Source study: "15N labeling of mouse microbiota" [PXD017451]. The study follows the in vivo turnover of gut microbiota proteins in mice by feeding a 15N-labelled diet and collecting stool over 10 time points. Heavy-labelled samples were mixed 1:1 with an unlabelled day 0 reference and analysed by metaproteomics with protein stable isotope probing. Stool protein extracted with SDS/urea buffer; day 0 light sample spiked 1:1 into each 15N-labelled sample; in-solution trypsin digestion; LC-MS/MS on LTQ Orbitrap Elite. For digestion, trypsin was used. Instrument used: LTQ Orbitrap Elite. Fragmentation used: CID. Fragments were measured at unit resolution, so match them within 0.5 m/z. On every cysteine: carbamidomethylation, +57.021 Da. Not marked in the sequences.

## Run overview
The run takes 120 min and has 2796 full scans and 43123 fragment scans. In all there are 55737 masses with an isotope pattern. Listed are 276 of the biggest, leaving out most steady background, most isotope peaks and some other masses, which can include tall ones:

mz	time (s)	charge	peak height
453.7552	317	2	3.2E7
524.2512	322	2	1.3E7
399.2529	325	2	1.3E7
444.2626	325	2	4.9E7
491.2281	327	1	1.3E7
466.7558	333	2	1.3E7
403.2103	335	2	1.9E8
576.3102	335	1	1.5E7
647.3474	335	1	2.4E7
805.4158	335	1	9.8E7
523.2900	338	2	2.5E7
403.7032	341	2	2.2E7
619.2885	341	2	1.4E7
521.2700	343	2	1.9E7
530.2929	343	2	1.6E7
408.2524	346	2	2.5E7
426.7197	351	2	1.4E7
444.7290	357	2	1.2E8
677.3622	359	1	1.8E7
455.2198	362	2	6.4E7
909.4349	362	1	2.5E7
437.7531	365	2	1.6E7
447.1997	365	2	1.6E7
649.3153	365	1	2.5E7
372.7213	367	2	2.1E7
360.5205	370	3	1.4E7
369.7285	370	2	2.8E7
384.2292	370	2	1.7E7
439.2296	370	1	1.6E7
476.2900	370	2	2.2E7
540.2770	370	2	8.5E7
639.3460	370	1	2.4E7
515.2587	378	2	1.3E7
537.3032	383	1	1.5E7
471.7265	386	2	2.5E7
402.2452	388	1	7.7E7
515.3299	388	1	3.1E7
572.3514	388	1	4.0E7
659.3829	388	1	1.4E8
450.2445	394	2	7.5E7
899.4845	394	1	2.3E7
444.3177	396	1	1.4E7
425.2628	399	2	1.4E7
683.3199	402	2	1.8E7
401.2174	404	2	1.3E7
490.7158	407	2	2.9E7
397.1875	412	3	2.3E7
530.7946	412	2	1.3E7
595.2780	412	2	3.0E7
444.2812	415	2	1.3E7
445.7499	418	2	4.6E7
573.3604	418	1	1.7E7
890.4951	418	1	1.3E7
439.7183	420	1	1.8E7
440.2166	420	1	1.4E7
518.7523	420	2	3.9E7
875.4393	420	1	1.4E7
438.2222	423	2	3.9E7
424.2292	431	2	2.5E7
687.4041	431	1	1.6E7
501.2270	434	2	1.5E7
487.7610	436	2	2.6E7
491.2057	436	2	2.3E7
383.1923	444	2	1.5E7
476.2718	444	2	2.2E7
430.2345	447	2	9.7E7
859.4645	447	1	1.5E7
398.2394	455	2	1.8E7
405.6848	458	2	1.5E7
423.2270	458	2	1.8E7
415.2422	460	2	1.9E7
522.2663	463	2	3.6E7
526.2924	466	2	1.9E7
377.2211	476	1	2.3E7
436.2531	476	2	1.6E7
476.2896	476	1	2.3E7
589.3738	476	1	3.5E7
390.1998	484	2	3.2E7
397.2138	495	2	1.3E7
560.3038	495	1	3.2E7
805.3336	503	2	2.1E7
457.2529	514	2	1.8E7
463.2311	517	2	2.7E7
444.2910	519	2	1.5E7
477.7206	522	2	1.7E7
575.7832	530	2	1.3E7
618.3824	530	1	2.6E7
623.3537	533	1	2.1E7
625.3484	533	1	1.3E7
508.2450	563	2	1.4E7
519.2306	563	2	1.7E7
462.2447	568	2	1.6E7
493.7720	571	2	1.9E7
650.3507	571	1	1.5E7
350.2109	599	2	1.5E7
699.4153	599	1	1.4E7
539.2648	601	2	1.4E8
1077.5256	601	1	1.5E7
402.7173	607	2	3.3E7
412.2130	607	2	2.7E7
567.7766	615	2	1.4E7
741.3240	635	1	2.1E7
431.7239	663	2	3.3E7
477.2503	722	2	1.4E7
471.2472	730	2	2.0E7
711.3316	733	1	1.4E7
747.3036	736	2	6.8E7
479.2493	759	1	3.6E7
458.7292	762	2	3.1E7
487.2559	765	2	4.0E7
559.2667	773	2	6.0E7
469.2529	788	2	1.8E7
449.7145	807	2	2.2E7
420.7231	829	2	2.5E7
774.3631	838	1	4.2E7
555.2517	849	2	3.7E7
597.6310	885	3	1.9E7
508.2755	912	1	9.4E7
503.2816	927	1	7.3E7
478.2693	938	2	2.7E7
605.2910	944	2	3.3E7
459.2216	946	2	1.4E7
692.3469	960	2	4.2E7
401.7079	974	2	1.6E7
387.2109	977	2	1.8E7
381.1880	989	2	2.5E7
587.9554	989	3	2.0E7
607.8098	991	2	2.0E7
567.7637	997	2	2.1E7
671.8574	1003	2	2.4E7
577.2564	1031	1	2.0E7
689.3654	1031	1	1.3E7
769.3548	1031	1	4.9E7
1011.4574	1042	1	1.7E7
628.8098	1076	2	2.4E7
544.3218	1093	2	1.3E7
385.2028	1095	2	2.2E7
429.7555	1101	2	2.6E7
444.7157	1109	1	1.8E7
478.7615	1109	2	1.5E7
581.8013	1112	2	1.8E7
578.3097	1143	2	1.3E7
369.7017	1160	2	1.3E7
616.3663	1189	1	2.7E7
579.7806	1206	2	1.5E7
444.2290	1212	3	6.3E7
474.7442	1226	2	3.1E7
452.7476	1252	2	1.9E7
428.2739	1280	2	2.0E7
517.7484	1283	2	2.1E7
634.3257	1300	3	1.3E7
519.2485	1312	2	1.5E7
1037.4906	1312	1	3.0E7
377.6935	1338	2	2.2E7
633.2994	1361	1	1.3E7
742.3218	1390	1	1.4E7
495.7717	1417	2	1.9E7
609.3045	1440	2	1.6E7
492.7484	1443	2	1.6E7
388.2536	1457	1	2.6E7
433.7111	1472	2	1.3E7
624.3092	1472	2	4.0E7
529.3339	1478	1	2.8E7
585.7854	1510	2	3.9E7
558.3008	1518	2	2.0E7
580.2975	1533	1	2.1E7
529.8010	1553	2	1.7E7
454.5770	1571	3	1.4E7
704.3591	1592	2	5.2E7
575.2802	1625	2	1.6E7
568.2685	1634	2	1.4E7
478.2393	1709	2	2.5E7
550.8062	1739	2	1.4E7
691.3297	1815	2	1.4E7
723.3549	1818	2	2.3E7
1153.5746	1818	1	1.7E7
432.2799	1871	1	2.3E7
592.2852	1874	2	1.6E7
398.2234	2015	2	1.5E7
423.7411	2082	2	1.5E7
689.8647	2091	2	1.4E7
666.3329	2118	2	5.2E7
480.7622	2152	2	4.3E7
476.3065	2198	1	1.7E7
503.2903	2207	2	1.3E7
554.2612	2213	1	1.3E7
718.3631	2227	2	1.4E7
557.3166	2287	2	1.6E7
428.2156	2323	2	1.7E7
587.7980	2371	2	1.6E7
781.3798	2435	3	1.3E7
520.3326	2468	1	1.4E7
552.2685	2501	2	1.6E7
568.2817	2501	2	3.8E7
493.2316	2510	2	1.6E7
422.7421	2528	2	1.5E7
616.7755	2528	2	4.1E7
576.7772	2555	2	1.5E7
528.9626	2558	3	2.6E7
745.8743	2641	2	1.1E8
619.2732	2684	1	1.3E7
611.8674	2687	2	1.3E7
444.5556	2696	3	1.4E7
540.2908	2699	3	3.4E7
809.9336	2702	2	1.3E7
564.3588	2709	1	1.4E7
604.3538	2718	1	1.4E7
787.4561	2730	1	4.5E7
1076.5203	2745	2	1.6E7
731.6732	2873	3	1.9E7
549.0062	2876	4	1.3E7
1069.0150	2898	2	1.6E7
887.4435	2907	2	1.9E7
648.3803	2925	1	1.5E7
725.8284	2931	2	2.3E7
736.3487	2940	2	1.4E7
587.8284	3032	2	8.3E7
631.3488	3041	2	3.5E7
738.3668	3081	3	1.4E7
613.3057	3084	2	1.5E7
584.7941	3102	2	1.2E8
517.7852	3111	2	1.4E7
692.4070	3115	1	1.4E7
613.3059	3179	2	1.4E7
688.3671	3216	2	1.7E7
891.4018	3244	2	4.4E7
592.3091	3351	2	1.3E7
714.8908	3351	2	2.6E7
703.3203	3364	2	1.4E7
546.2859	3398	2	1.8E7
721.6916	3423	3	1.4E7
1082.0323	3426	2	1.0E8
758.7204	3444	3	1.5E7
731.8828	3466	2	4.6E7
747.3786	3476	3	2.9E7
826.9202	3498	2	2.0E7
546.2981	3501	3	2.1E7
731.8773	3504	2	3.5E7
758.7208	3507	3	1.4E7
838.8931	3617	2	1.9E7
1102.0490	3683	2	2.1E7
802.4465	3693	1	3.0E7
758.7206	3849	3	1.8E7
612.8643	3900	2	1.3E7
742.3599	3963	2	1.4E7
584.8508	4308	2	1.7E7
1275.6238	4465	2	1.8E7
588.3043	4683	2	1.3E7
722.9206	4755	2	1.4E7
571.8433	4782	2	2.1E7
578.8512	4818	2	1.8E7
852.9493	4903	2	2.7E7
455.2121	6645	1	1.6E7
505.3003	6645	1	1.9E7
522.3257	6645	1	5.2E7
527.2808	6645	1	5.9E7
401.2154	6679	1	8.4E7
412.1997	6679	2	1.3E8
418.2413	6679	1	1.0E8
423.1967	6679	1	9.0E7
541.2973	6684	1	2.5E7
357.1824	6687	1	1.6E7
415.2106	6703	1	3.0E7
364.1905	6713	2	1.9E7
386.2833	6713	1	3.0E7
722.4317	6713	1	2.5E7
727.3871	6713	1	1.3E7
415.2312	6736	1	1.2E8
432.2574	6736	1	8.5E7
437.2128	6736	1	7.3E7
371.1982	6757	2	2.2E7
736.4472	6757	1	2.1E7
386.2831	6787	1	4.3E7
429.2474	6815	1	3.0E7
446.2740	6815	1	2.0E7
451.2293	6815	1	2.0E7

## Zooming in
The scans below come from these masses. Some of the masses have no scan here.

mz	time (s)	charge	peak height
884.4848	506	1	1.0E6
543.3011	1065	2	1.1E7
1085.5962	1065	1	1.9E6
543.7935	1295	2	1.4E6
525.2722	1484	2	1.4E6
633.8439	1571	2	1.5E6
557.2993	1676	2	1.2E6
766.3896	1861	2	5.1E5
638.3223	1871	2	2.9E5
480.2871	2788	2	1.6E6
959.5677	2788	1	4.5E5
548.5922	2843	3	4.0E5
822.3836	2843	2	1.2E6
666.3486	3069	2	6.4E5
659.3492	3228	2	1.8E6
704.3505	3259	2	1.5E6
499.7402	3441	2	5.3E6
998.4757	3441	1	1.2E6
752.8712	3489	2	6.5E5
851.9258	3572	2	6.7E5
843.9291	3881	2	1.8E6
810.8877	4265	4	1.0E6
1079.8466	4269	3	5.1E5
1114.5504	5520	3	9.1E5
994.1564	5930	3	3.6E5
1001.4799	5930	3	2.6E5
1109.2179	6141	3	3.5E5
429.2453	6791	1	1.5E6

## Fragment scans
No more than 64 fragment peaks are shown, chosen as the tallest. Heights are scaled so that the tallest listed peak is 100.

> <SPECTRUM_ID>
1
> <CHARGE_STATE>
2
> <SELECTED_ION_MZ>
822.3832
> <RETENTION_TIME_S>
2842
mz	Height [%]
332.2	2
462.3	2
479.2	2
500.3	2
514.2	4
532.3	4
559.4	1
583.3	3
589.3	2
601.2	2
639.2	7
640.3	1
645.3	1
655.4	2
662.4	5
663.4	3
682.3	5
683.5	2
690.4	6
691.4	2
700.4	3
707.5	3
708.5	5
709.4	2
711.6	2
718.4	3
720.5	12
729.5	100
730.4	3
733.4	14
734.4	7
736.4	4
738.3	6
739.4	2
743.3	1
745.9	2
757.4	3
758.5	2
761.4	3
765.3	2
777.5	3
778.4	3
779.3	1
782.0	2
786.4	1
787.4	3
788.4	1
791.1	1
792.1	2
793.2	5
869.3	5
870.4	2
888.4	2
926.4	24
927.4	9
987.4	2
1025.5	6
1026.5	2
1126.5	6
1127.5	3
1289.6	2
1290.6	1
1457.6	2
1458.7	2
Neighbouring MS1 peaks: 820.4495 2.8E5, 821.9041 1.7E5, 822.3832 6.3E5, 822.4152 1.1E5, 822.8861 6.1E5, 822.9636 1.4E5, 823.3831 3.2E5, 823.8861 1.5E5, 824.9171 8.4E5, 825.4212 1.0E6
Ions assigned: 479.2 = y5, 639.2 = y6, 738.3 = y7, 869.3 = y8, 926.4 = y9, 1025.5 = y10, 1126.5 = y11, 1289.6 = y12, 1457.6 = y14, 729.5 = y14^2, 718.4 = b7, 720.5 = y14-H2O^2, 700.4 = b7-H2O, 757.4 = b8-H2O, 888.4 = b9-H2O, 987.4 = b10-H2O, 690.4 = a7, 640.3 = y6 isotope, 739.4 = y7 isotope, 870.4 = y8 isotope, 927.4 = y9 isotope, 1026.5 = y10 isotope, 1127.5 = y11 isotope, 1290.6 = y12 isotope, 1458.7 = y14 isotope
Possible peptides:
* SVPAYTVGMVCGSGMK	firm, 99%

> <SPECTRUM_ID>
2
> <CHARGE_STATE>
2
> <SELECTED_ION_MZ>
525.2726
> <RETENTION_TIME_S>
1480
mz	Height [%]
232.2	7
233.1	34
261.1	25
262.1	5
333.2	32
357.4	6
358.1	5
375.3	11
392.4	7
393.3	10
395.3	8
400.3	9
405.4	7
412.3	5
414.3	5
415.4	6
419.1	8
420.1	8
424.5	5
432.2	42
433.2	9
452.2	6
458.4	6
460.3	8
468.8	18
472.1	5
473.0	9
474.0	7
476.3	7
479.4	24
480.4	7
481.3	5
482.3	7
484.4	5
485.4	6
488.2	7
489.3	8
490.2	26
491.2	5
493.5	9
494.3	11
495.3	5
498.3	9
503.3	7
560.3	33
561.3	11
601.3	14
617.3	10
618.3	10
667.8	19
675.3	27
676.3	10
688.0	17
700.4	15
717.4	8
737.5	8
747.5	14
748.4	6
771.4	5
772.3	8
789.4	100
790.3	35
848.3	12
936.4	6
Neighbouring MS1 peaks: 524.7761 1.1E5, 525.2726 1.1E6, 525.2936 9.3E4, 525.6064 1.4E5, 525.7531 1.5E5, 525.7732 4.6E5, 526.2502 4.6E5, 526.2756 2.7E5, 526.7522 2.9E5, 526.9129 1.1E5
Ions assigned: 232.2 = y2, 333.2 = y3, 432.2 = y4, 503.3 = y5, 560.3 = y6, 675.3 = y7, 789.4 = y8, 395.3 = y8^2, 936.4 = y9, 468.8 = y9^2, 261.1 = b2, 375.3 = b3, 490.2 = b4, 618.3 = b6, 717.4 = b7, 414.3 = y4-H2O, 771.4 = y8-H2O, 772.3 = y8-NH3, 358.1 = b3-NH3, 601.3 = b6-NH3, 700.4 = b7-NH3, 233.1 = a2, 433.2 = y4 isotope, 491.2 = b4 isotope, 561.3 = y6 isotope, 676.3 = y7 isotope, 790.3 = y8 isotope
Possible peptides:
* LFNDGAVTGR	firm, 99%

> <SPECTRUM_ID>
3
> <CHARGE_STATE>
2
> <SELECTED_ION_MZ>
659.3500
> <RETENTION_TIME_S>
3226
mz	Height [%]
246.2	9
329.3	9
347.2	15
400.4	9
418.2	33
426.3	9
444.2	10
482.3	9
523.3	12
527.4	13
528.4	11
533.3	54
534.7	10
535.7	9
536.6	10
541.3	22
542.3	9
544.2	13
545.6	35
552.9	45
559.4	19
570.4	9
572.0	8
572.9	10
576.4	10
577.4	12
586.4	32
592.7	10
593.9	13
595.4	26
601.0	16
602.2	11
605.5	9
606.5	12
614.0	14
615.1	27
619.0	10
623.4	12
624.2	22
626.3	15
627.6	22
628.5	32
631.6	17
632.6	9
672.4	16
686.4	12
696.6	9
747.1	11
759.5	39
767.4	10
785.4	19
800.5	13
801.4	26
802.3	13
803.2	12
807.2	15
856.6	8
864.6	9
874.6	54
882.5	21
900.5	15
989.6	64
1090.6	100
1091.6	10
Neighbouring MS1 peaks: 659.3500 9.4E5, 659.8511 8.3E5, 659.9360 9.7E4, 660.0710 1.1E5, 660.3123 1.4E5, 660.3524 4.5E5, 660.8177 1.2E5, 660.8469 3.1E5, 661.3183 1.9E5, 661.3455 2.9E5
Ions assigned: 246.2 = y2, 347.2 = y3, 418.2 = y4, 533.3 = y5, 759.5 = y7, 874.6 = y8, 989.6 = y9, 1090.6 = y10, 545.6 = y10^2, 595.4 = y11^2, 444.2 = b5, 559.4 = b6, 672.4 = b7, 785.4 = b8, 900.5 = b9, 426.3 = b5-H2O, 541.3 = b6-H2O, 767.4 = b8-H2O, 882.5 = b9-H2O, 329.3 = b4 or y3-H2O, 542.3 = b6-H2O isotope, 1091.6 = y10 isotope
Possible peptides:
* AGVTDDILDATVK	firm, 99%

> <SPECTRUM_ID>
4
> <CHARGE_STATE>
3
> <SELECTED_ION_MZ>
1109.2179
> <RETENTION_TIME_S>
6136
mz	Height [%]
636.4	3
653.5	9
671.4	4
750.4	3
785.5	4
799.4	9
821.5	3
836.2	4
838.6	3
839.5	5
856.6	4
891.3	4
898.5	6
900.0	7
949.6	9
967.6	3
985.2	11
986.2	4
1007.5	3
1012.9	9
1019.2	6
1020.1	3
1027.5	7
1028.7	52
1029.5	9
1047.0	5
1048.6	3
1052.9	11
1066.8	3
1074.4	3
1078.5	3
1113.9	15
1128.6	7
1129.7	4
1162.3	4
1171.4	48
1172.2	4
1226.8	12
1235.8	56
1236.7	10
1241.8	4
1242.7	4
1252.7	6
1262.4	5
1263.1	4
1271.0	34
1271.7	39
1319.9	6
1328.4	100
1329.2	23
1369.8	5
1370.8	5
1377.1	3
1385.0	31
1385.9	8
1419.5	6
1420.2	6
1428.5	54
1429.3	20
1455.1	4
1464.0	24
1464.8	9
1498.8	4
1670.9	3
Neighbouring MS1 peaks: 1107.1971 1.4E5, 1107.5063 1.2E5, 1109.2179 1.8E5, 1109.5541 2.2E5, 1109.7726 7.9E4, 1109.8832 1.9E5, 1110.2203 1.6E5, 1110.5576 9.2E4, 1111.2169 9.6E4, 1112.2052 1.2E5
Ions assigned: 799.4 = y6, 898.5 = y7, 1027.5 = y8, 1128.6 = y9, 1369.8 = y12, 1498.8 = y13, 1670.9 = y15, 1028.7 = y19^2, 1113.9 = y21^2, 1171.4 = y22^2, 1235.8 = y23^2, 1271.0 = y24^2, 1328.4 = y25^2, 1385.0 = y26^2, 1428.5 = y27^2, 1464.0 = y28^2, 1052.9 = y30^3, 671.4 = b7, 856.6 = b9, 1007.5 = b21^2, 1226.8 = y23-H2O^2, 1012.9 = y29-H2O^3, 653.5 = b7-H2O, 839.5 = b9-NH3, 1129.7 = y9 isotope, 1370.8 = y12 isotope
Possible peptides:
* GLTQASLNAQDGISAVQ[Deamidated]TAEGALTEVHDMLQR	tentative, 50%
* GLTQASLNAQ[Deamidated]DGISAVQTAEGALTEVHDMLQR	speculative, 30%
Localization is not certain.

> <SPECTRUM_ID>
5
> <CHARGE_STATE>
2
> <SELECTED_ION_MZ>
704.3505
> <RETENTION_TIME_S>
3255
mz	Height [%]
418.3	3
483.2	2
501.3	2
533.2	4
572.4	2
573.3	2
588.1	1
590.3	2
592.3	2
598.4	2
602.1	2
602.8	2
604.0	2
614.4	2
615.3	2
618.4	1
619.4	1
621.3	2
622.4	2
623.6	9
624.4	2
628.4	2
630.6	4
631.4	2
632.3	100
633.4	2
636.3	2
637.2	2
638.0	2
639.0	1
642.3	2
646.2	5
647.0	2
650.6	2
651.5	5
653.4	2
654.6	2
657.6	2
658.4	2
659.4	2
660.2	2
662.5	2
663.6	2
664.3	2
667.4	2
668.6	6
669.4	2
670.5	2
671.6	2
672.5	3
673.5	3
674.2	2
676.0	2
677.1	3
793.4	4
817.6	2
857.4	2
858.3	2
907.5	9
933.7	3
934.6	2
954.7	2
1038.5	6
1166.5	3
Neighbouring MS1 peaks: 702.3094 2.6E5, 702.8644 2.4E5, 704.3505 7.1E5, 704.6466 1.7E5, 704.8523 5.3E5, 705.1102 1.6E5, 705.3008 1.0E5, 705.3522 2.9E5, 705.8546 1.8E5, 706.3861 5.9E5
Ions assigned: 418.3 = y4, 533.2 = y5, 793.4 = y7, 907.5 = y8, 1038.5 = y9, 1166.5 = y10, 632.3 = y11^2, 676.0 = y12^2, 615.3 = b6, 623.6 = y11-H2O^2, 598.4 = b6-NH3
Possible peptides:
* GSPQMNFLDATVK	firm, 99%

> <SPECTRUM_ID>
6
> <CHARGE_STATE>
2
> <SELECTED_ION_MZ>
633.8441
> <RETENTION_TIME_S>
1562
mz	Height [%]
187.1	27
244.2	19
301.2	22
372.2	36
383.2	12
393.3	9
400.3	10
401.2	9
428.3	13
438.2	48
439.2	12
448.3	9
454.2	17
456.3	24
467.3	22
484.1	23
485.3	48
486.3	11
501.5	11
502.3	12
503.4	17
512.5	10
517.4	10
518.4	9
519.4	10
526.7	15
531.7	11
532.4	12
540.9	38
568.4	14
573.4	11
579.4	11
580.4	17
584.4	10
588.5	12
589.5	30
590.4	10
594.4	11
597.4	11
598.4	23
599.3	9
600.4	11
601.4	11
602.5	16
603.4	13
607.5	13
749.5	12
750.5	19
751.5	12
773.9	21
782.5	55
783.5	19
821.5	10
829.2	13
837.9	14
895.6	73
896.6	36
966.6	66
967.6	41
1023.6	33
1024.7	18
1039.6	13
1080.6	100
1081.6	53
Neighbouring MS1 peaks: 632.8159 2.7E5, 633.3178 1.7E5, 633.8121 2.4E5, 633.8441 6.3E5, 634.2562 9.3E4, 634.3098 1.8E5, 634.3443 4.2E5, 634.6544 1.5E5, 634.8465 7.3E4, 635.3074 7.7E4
Ions assigned: 187.1 = y2, 244.2 = y3, 301.2 = y4, 372.2 = y5, 485.3 = y6, 598.4 = y7, 1039.6 = y12, 454.2 = b4, 782.5 = b8, 895.6 = b9, 966.6 = b10, 1023.6 = b11, 1080.6 = b12, 540.9 = b12^2, 467.3 = y6-H2O, 594.4 = b6-H2O, 584.4 = a6, 486.3 = y6 isotope, 599.3 = y7 isotope, 783.5 = b8 isotope, 896.6 = b9 isotope, 967.6 = b10 isotope, 1024.7 = b11 isotope, 1081.6 = b12 isotope
Possible peptides:
* RAPEGTGIIAGGPA	firm, 99%

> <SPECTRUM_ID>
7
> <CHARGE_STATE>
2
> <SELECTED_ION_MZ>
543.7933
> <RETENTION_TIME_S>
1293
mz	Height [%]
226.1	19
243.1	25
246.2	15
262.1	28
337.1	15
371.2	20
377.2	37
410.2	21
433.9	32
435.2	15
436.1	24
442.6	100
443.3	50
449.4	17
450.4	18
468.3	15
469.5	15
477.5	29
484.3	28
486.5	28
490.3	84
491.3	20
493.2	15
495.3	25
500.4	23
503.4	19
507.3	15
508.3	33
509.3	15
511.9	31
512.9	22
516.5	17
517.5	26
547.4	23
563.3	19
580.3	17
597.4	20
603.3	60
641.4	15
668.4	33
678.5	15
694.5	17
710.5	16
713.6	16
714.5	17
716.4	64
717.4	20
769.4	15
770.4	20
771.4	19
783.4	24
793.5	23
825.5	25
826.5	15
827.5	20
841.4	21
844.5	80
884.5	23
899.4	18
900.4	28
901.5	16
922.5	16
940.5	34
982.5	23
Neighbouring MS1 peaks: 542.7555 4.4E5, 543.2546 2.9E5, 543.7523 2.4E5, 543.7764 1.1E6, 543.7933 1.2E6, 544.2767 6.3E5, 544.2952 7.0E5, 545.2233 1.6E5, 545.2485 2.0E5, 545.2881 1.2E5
Ions assigned: 262.1 = y2, 377.2 = y3, 490.3 = y4, 603.3 = y5, 716.4 = y6, 844.5 = y7, 243.1 = b2, 371.2 = b3, 484.3 = b4, 597.4 = b5, 710.5 = b6, 825.5 = b7, 940.5 = b8, 827.5 = y7-NH3, 226.1 = b2-NH3, 580.3 = b5-NH3, 922.5 = b8-H2O, 491.3 = y4 isotope, 717.4 = y6 isotope
Possible peptides:
* NQQLILDN[Deamidated]K	firm, 99%

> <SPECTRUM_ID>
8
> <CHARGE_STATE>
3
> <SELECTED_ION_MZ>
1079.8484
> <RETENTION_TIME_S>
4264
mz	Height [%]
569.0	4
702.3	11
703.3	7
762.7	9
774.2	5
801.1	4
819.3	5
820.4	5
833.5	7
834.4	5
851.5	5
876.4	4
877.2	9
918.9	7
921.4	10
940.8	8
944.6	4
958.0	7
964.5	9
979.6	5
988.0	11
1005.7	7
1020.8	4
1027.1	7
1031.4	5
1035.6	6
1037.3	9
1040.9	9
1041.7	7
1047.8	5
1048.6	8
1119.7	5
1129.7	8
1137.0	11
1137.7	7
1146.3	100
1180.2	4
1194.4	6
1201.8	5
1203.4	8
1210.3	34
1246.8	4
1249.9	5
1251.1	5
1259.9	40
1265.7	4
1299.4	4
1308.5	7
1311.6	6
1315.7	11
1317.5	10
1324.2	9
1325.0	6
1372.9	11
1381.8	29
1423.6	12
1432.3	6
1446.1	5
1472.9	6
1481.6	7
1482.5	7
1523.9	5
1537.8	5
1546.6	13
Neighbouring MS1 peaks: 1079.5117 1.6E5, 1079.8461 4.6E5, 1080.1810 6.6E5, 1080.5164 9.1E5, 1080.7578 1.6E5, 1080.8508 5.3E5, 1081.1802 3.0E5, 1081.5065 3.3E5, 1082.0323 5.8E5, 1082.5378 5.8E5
Ions assigned: 833.5 = y7, 1265.7 = y10, 1523.9 = y12, 762.7 = y12^2, 876.4 = y14^2, 940.8 = y15^2, 1005.7 = y16^2, 1040.9 = y17^2, 1146.3 = y19^2, 1210.3 = y20^2, 1259.9 = y21^2, 1324.2 = y22^2, 921.4 = y23^3, 964.5 = y24^3, 988.0 = y25^3, 819.3 = b7, 1203.4 = b20^2, 1317.5 = b22^2, 1381.8 = b23^2, 1432.3 = b24^2, 702.3 = b6-H2O, 1423.6 = b24-H2O^2 or b24-NH3^2, 1546.6 = b26^2 or y26-NH3^2, 834.4 = y7 isotope
Possible peptides:
* EFAENEVKPLAEEIDEEERFPMETVEK	firm, 99%

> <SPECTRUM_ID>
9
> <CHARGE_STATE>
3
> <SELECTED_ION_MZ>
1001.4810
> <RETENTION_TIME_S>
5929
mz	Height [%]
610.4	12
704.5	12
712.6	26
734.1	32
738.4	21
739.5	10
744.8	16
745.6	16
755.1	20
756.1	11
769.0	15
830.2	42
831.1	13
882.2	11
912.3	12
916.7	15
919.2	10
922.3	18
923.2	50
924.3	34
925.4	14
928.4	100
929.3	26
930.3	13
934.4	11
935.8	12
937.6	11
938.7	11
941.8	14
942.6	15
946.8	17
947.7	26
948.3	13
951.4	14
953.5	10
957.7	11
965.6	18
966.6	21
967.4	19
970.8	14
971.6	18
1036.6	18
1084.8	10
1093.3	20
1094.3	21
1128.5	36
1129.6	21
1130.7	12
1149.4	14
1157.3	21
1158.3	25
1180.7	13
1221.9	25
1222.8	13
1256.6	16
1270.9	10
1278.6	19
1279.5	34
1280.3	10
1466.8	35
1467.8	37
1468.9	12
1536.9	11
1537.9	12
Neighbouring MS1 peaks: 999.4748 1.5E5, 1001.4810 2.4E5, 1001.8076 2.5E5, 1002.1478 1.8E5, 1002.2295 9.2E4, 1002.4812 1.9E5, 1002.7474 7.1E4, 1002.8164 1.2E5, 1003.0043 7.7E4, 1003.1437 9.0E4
Ions assigned: -
Possible peptides: unknown

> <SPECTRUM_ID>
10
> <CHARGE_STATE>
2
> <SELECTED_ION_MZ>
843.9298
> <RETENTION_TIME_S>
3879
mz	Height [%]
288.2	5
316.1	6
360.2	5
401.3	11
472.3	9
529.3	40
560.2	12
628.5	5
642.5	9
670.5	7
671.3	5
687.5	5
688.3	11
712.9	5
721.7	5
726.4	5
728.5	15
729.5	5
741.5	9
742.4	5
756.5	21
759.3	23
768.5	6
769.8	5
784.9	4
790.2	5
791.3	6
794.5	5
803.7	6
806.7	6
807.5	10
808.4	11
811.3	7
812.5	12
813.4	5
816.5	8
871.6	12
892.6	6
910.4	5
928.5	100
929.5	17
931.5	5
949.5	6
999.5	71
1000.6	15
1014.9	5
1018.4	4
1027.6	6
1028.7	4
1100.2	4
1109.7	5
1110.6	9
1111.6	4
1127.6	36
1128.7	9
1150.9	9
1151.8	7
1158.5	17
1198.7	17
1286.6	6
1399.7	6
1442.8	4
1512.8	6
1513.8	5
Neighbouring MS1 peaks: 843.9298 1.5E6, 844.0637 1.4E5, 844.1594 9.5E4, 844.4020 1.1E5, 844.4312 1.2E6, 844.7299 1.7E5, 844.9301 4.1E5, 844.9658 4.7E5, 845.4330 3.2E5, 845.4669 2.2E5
Ions assigned: 288.2 = y2, 401.3 = y3, 472.3 = y4, 529.3 = y5, 642.5 = y6, 756.5 = y7, 871.6 = y8, 928.5 = y9, 999.5 = y10, 1127.6 = y11, 1198.7 = y12, 1442.8 = y14, 360.2 = b3, 560.2 = b5, 688.3 = b6, 759.3 = b7, 931.5 = b9, 1158.5 = b11, 1286.6 = b13, 1399.7 = b14, 1512.8 = b15, 910.4 = y9-H2O, 1109.7 = y11-H2O, 1110.6 = y11-NH3, 712.9 = y14-H2O^2, 1027.6 = b10-H2O, 929.5 = y9 isotope, 1000.6 = y10 isotope, 1028.7 = b10-H2O isotope, 1111.6 = y11-NH3 isotope, 1128.7 = y11 isotope, 1513.8 = b15 isotope
Possible peptides:
* MLDEAQAGDNIGALLR	firm, 99%

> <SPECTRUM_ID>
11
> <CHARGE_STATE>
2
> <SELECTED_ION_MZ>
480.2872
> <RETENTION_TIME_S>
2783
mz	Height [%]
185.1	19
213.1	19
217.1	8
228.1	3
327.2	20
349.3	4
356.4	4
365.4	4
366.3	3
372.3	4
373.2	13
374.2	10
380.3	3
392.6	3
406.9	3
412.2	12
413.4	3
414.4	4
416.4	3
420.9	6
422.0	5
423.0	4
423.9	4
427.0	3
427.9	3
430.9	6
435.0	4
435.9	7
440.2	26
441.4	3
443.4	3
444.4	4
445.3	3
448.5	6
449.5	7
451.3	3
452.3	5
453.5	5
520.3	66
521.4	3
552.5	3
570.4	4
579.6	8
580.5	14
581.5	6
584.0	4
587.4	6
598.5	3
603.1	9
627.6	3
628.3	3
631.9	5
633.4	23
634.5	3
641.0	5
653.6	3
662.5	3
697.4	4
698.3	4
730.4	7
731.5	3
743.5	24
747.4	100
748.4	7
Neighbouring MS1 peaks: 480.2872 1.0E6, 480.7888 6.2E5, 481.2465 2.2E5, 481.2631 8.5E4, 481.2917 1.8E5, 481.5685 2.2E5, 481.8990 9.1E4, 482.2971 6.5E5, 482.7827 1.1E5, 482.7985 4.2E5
Ions assigned: 217.1 = y2, 373.2 = y3, 520.3 = y4, 633.4 = y5, 747.4 = y6, 213.1 = b2, 327.2 = b3, 440.2 = b4, 587.4 = b5, 743.5 = b6, 730.4 = y6-NH3, 570.4 = b5-NH3, 185.1 = a2, 441.4 = b4 isotope, 521.4 = y4 isotope, 634.5 = y5 isotope, 731.5 = y6-NH3 isotope, 748.4 = y6 isotope
Possible peptides:
* VINLFRPT	firm, 99%

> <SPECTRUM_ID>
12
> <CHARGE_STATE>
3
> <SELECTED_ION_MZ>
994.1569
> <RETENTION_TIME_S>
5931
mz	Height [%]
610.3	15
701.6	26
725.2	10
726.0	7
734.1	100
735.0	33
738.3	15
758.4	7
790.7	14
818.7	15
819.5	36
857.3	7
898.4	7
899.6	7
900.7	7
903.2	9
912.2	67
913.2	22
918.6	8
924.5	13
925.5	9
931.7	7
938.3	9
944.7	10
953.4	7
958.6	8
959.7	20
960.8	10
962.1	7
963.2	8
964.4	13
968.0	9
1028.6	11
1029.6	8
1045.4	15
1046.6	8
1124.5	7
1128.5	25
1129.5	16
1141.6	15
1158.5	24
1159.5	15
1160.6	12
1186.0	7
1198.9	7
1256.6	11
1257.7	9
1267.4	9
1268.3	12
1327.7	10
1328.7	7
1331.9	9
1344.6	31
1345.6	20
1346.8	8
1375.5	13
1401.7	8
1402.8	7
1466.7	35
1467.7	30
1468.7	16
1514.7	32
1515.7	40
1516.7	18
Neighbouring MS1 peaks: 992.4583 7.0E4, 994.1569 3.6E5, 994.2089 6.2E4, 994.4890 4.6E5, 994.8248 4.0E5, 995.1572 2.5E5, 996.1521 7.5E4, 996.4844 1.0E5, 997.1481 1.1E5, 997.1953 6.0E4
Ions assigned: 610.3 = y5, 738.3 = y6, 924.5 = y7, 1128.5 = y9, 1256.6 = y10, 1466.7 = y12, 734.1 = y12^2, 790.7 = y13^2, 912.2 = y15^2, 1045.4 = b9, 1158.5 = b10, 1344.6 = b11, 1401.7 = b12, 701.6 = b12^2, 1514.7 = b13, 1186.0 = b20^2, 1375.5 = b23^2, 964.4 = y8-NH3, 1141.6 = b10-NH3, 925.5 = y7 isotope, 1046.6 = b9 isotope, 1129.5 = y9 isotope, 1159.5 = b10 isotope, 1257.7 = y10 isotope, 1345.6 = b11 isotope, 1402.8 = b12 isotope, 1467.7 = y12 isotope
Possible peptides:
* YGPENEQNLLWGLPLQFGWQYQSGR	firm, 99%

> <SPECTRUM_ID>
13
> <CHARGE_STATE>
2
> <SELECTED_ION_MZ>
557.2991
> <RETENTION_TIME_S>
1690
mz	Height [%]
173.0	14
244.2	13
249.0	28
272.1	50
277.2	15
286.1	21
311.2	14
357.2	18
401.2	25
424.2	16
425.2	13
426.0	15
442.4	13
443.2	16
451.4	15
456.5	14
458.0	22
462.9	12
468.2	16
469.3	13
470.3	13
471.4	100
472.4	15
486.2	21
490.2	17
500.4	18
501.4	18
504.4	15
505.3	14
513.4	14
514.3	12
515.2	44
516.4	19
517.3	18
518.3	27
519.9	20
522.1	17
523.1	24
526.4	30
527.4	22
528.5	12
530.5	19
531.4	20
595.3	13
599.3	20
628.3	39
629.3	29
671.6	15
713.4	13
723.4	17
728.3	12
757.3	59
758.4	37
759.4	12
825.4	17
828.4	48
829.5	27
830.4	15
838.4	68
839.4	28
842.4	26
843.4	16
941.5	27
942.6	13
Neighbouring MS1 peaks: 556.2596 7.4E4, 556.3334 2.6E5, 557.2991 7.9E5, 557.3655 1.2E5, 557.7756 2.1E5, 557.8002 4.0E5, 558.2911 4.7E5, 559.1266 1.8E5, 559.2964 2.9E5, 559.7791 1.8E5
Ions assigned: 272.1 = y2, 401.2 = y3, 515.2 = y4, 628.3 = y5, 757.3 = y6, 828.4 = y7, 941.5 = y8, 471.4 = y8^2, 173.0 = b2, 286.1 = b3, 357.2 = b4, 486.2 = b5, 599.3 = b6, 713.4 = b7, 842.4 = b8, 468.2 = b5-H2O, 825.4 = b8-NH3, 516.4 = y4 isotope, 758.4 = y6 isotope, 829.5 = y7 isotope, 843.4 = b8 isotope, 942.6 = y8 isotope
Possible peptides:
* TALAELNEPR	firm, 99%

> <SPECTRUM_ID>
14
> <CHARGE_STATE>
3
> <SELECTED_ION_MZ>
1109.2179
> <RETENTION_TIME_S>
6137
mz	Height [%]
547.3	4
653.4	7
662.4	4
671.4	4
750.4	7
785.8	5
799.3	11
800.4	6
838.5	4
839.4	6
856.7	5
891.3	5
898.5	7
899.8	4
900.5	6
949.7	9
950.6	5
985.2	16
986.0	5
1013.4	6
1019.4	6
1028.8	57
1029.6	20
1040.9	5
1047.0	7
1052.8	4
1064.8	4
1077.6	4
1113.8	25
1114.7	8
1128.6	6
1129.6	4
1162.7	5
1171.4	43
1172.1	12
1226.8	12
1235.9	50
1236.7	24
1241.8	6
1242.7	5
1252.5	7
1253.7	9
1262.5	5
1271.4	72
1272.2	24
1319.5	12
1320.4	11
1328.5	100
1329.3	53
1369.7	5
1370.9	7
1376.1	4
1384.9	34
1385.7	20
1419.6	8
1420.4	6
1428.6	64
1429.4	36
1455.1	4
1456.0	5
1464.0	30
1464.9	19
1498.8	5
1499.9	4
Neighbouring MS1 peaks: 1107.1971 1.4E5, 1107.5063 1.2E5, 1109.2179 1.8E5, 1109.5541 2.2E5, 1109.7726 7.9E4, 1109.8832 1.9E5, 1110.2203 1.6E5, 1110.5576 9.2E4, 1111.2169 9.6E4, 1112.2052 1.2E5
Ions assigned: 547.3 = y4, 662.4 = y5, 799.3 = y6, 898.5 = y7, 1128.6 = y9, 1369.7 = y12, 1498.8 = y13, 900.5 = y16^2, 1028.8 = y19^2, 1113.8 = y21^2, 1171.4 = y22^2, 1235.9 = y23^2, 1271.4 = y24^2, 1328.5 = y25^2, 1384.9 = y26^2, 1428.6 = y27^2, 1464.0 = y28^2, 671.4 = b7, 1226.8 = y23-H2O^2, 653.4 = b7-H2O, 838.5 = b9-H2O, 839.4 = b9-NH3, 1252.5 = b13-NH3, 1319.5 = y25-H2O^2 or y25-NH3^2, 1419.6 = y27-H2O^2 or y27-NH3^2, 800.4 = y6 isotope, 1129.6 = y9 isotope, 1499.9 = y13 isotope
Possible peptides:
* GLTQASLNAQDGISAVQ[Deamidated]TAEGALTEVHDMLQR	fair, 65%
* GLTQASLNAQ[Deamidated]DGISAVQTAEGALTEVHDMLQR	speculative, 20%
Localization is not certain.

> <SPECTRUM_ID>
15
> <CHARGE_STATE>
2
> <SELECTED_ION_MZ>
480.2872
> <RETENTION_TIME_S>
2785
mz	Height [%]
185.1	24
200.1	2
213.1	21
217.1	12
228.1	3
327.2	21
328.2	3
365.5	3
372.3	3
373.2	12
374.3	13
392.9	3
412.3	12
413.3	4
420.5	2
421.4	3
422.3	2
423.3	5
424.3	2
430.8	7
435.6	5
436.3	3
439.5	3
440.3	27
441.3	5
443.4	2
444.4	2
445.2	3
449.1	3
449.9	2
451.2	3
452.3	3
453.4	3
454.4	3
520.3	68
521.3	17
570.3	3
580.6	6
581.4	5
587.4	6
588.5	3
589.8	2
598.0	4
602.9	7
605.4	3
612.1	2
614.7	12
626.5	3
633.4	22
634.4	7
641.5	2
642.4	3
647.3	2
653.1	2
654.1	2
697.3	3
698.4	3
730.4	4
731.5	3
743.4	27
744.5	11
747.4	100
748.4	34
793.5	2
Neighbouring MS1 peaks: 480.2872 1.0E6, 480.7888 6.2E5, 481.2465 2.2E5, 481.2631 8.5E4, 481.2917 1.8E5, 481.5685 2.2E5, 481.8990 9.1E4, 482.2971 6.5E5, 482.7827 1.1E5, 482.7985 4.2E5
Same precursor as scan 11 and at about the same time. Recurring here: that scan's b4, b5, b6, y2, y3, y4, y5 and y6.
Ions assigned: 217.1 = y2, 373.2 = y3, 520.3 = y4, 633.4 = y5, 747.4 = y6, 374.3 = y6^2, 213.1 = b2, 327.2 = b3, 440.3 = b4, 587.4 = b5, 743.4 = b6, 730.4 = y6-NH3, 423.3 = b4-NH3, 570.3 = b5-NH3, 185.1 = a2, 441.3 = b4 isotope, 521.3 = y4 isotope, 588.5 = b5 isotope, 634.4 = y5 isotope, 744.5 = b6 isotope, 748.4 = y6 isotope
Possible peptides:
* VINLFRPT	firm, 99%

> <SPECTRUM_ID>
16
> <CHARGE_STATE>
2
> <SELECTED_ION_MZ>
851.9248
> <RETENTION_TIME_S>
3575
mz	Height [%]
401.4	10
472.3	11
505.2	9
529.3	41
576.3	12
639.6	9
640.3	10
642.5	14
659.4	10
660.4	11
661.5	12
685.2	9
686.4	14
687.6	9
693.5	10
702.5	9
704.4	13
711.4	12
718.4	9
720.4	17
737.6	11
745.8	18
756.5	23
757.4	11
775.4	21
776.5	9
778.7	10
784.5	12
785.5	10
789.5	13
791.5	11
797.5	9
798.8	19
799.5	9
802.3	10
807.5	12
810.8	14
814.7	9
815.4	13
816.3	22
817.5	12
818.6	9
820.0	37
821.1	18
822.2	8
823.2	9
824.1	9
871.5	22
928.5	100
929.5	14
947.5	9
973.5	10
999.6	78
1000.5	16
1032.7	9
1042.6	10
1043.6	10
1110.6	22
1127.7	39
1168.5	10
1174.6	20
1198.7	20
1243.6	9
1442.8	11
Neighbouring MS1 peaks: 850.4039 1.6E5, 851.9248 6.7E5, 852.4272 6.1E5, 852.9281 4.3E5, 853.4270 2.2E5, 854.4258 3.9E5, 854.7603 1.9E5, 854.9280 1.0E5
Compared with scan 10, this peptide measures about 15.99 Da heavier. Shared peaks include that scan's y6, y7, y8, y9, y10, y11, y12 and y14. Moved by the same mass: scan 10's b5 to 576.3, b6 to 704.4, b7 to 775.4, b9 to 947.5, b11 to 1174.6.
Ions assigned: 401.4 = y3, 472.3 = y4, 529.3 = y5, 642.5 = y6, 756.5 = y7, 871.5 = y8, 928.5 = y9, 999.6 = y10, 1127.7 = y11, 1198.7 = y12, 1442.8 = y14, 778.7 = y15^2, 505.2 = b4, 576.3 = b5, 704.4 = b6, 775.4 = b7, 947.5 = b9, 1174.6 = b11, 1110.6 = y11-NH3, 686.4 = b6-H2O, 815.4 = b8-NH3, 776.5 = b7 isotope, 929.5 = y9 isotope, 1000.5 = y10 isotope
Possible peptides:
* M[Oxidation]LDEAQAGDNIGALLR	firm, 99%

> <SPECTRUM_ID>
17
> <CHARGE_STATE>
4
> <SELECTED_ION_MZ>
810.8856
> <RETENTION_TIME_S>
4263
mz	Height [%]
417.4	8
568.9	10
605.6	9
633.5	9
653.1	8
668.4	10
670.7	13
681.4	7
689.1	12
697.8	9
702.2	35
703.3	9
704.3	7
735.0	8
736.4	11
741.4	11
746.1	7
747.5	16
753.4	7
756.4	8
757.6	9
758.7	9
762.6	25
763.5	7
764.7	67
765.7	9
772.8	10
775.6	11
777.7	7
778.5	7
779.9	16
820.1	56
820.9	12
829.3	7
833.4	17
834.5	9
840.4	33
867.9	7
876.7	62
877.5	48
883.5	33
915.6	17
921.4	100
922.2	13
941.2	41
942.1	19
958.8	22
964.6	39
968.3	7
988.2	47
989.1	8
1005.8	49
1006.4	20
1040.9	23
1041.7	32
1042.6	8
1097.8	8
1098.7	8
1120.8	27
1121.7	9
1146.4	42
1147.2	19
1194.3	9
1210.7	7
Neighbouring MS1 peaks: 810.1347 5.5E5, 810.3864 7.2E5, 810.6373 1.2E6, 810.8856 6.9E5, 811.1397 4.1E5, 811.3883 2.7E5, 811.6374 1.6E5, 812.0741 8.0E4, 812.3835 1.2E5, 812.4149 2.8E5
Ions assigned: 736.4 = y6, 833.4 = y7, 417.4 = y7^2, 568.9 = y9^2, 633.5 = y10^2, 697.8 = y11^2, 762.6 = y12^2, 820.1 = y13^2, 876.7 = y14^2, 941.2 = y15^2, 1005.8 = y16^2, 1040.9 = y17^2, 1097.8 = y18^2, 1146.4 = y19^2, 764.7 = y19^3, 840.4 = y21^3, 883.5 = y22^3, 702.2 = b6-H2O, 735.0 = b13-H2O^2, 1120.8 = b19-H2O^2, 1194.3 = b20-H2O^2, 921.4 = y23^3 or b23^3, 988.2 = y25^3 or b25^3, 834.5 = y7 isotope
Possible peptides:
* EFAENEVKPLAEEIDEEERFPMETVEK isolated at M+3	firm, 98%

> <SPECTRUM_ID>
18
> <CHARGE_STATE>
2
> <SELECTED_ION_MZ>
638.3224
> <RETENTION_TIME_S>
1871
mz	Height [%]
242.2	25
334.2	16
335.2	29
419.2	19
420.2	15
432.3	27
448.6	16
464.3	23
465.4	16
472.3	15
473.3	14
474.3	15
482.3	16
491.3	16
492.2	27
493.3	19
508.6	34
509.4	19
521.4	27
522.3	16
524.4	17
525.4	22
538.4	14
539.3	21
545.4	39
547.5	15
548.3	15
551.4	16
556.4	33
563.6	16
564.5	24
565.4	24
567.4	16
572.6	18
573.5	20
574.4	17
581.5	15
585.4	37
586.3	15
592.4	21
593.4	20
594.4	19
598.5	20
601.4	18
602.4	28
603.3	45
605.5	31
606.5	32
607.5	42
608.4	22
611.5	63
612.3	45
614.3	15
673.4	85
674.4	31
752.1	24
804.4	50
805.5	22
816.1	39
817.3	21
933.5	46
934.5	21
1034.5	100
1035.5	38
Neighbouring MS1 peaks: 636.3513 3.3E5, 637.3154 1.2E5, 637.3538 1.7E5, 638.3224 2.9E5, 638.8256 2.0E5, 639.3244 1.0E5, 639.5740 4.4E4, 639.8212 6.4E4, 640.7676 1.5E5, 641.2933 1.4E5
Ions assigned: 432.3 = y3, 545.4 = y4, 673.4 = y6, 804.4 = y7, 933.5 = y8, 1034.5 = y9, 242.2 = b2, 472.3 = b4, 603.3 = b5, 674.4 = y6 isotope, 805.5 = y7 isotope, 934.5 = y8 isotope, 1035.5 = y9 isotope
Possible peptides:
* LQTEMGALQER	firm, 99%

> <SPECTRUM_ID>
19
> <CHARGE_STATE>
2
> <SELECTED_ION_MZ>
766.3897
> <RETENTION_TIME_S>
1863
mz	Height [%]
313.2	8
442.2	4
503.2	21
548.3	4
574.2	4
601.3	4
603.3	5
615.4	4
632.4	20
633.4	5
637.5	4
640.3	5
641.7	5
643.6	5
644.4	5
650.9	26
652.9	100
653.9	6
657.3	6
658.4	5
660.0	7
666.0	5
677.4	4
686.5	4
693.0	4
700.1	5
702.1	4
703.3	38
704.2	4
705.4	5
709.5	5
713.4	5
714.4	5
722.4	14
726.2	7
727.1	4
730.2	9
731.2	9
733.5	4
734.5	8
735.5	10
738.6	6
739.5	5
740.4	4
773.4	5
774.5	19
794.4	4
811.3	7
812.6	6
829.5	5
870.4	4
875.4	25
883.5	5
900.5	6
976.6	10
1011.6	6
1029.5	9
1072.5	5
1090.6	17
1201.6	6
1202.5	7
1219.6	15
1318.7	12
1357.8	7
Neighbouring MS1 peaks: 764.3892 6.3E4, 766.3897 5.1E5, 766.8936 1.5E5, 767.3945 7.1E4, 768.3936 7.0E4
Ions assigned: 503.2 = y4, 632.4 = y5, 703.3 = y6, 774.5 = y7, 875.4 = y8, 976.6 = y9, 1090.6 = y10, 1219.6 = y11, 1318.7 = y12, 660.0 = y12^2, 709.5 = y13^2, 313.2 = b3, 442.2 = b4, 657.3 = b6, 829.5 = b8, 900.5 = b9, 1029.5 = b10, 1357.8 = b13, 615.4 = y5-NH3, 686.5 = y6-NH3, 1072.5 = y10-H2O, 1201.6 = y11-H2O, 1202.5 = y11-NH3, 650.9 = y12-H2O^2, 640.3 = b6-NH3, 811.3 = b8-H2O, 883.5 = b9-NH3, 1011.6 = b10-H2O, 633.4 = y5 isotope, 704.2 = y6 isotope
Possible peptides:
* NVVENTTAAESQIR	firm, 99%

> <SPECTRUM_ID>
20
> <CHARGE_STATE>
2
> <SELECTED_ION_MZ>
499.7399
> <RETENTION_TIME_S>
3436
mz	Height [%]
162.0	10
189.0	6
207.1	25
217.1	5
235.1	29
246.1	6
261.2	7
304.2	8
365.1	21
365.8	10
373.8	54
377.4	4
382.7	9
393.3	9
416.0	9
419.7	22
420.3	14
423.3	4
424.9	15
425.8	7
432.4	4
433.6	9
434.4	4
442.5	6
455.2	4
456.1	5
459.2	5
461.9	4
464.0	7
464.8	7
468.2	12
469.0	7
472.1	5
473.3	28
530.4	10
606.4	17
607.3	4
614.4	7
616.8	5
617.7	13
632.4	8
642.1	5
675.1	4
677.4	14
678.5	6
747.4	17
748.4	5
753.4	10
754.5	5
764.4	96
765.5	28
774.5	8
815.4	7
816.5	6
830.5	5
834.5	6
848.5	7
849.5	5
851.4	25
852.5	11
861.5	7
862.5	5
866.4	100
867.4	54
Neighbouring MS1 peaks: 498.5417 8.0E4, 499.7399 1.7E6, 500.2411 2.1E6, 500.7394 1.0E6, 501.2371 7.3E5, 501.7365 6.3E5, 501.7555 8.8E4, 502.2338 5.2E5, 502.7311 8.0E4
Ions assigned: 246.1 = y2, 393.3 = y3, 530.4 = y4, 677.4 = y5, 764.4 = y6, 382.7 = y6^2, 851.4 = y7, 235.1 = b2, 606.4 = b5, 753.4 = b6, 866.4 = b7, 747.4 = y6-NH3, 373.8 = y6-H2O^2, 834.5 = y7-NH3, 217.1 = b2-H2O, 304.2 = b3-H2O, 848.5 = b7-H2O, 207.1 = a2, 607.3 = b5 isotope, 678.5 = y5 isotope, 748.4 = y6-NH3 isotope, 754.5 = b6 isotope, 765.5 = y6 isotope, 849.5 = b7-H2O isotope, 852.5 = y7 isotope, 867.4 = b7 isotope
Possible peptides:
* FSSFHFLN	firm, 99%

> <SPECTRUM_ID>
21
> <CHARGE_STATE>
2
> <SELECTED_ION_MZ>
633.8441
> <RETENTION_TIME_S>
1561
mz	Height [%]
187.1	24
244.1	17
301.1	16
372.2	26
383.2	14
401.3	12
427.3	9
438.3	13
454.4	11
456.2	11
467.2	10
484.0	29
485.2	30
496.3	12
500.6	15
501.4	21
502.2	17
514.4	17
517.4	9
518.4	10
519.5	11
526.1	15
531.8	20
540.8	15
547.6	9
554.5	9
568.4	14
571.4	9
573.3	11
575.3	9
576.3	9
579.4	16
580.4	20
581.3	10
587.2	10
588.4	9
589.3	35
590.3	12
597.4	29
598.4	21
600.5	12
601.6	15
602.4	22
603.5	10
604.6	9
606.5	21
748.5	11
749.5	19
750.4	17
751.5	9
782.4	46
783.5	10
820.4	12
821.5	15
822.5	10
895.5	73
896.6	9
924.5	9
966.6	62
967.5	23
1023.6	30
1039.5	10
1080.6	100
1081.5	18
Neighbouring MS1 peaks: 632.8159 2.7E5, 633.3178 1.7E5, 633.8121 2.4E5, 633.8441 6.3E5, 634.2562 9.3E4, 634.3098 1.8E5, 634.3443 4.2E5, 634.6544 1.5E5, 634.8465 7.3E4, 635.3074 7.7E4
Same precursor as scan 6 and at about the same time. Shared peaks include scan 6's b12, y2, y3, y4, y5, y6, y7 and y12.
Ions assigned: 187.1 = y2, 244.1 = y3, 301.1 = y4, 372.2 = y5, 485.2 = y6, 598.4 = y7, 1039.5 = y12, 454.4 = b4, 782.4 = b8, 895.5 = b9, 966.6 = b10, 1023.6 = b11, 1080.6 = b12, 589.3 = b13^2, 467.2 = y6-H2O, 924.5 = y11-H2O, 783.5 = b8 isotope, 896.6 = b9 isotope, 967.5 = b10 isotope, 1081.5 = b12 isotope
Possible peptides:
* RAPEGTGIIAGGPA	firm, 99%

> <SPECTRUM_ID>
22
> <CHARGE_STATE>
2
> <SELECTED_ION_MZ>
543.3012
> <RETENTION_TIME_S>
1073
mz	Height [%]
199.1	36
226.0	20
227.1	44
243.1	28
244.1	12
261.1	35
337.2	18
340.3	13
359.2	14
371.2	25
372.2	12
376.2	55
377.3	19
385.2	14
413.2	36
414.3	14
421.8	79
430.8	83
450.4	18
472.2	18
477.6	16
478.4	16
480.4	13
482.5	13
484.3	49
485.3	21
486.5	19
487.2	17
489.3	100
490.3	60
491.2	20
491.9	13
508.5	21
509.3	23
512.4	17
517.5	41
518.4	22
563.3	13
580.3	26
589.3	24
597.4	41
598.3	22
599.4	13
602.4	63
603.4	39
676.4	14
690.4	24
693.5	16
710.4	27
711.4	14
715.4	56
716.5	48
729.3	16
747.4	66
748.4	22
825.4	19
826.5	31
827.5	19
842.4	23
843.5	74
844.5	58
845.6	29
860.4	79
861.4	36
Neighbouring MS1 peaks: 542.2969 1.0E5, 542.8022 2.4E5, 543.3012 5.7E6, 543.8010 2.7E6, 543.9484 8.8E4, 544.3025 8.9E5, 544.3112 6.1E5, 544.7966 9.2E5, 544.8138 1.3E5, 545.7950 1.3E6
Relative to scan 7, this peptide measures about 0.98 Da lighter. Recurring here: scan 7's b2, b3, b4, b5, b6 and b7.
Ions assigned: 261.1 = y2, 376.2 = y3, 489.3 = y4, 602.4 = y5, 715.4 = y6, 843.5 = y7, 243.1 = b2, 371.2 = b3, 484.3 = b4, 597.4 = b5, 710.4 = b6, 825.4 = b7, 472.2 = y4-NH3, 226.0 = b2-NH3, 580.3 = b5-NH3, 377.3 = y3 isotope, 485.3 = b4 isotope, 598.3 = b5 isotope, 711.4 = b6 isotope
Possible peptides:
* NQQLILDNK	firm, 99%

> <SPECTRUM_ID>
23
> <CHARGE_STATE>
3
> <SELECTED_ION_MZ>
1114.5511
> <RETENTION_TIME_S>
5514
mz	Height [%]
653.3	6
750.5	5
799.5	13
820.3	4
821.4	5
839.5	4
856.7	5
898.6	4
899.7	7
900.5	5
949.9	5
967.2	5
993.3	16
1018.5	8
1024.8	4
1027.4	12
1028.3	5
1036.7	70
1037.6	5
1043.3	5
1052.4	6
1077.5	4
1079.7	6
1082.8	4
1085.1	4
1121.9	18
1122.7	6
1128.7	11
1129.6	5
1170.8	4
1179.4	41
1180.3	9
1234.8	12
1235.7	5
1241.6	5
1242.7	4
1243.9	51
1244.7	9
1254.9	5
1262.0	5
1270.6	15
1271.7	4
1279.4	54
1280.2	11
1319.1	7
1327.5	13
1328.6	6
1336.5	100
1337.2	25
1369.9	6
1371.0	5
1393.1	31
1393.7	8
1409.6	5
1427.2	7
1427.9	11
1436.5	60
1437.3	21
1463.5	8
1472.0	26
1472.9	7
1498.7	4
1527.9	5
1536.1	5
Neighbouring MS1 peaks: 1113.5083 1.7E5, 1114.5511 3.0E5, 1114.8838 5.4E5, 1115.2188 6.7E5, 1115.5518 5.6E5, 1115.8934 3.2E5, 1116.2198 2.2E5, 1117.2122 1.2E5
Ions assigned: 993.3 = y18^2, 1036.7 = y19^2, 1121.9 = y21^2, 1179.4 = y22^2, 1243.9 = y23^2, 1279.4 = y24^2, 1336.5 = y25^2, 1393.1 = y26^2, 1436.5 = y27^2, 1472.0 = y28^2, 1463.5 = b29^2, 1027.4 = y8-NH3, 1234.8 = y23-H2O^2, 653.3 = b7-H2O, 839.5 = b9-NH3, 1270.6 = y24-NH3^2 or y24-H2O^2, 1427.9 = b15 or y27-NH3^2, 1028.3 = y8-NH3 isotope
Possible peptides:
* GLTQASLNAQDGISAVQTAEGALTEVHDM[Oxidation]LQ[Deamidated]R	tentative, 50%
* GLTQASLNAQ[Deamidated]DGISAVQTAEGALTEVHDM[Oxidation]LQR	speculative, 15%
* GLTQASLNAQDGISAVQ[Deamidated]TAEGALTEVHDM[Oxidation]LQR	speculative, 10%
Localization is not certain.

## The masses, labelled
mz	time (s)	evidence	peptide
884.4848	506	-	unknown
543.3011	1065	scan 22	NQQLILDNK
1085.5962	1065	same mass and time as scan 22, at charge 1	NQQLILDNK
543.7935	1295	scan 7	NQQLILDN[Deamidated]K
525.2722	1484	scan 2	LFNDGAVTGR
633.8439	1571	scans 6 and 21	RAPEGTGIIAGGPA
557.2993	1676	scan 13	TALAELNEPR
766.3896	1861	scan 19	NVVENTTAAESQIR
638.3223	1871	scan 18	LQTEMGALQER
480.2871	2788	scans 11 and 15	VINLFRPT
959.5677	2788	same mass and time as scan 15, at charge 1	VINLFRPT
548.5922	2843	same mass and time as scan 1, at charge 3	SVPAYTVGMVCGSGMK
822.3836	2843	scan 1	SVPAYTVGMVCGSGMK
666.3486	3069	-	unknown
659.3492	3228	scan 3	AGVTDDILDATVK
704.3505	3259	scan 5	GSPQMNFLDATVK
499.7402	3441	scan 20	FSSFHFLN
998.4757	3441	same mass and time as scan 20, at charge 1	FSSFHFLN
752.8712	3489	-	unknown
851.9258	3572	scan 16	M[Oxidation]LDEAQAGDNIGALLR
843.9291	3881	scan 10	MLDEAQAGDNIGALLR
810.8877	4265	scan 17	EFAENEVKPLAEEIDEEERFPMETVEK isolated at M+3
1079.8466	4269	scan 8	EFAENEVKPLAEEIDEEERFPMETVEK
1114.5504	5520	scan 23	GLTQASLNAQDGISAVQTAEGALTEVHDM[Oxidation]LQ[Deamidated]R (uncertain)
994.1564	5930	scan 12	YGPENEQNLLWGLPLQFGWQYQSGR
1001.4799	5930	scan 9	unknown
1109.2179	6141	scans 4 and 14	GLTQASLNAQDGISAVQ[Deamidated]TAEGALTEVHDMLQR (uncertain)
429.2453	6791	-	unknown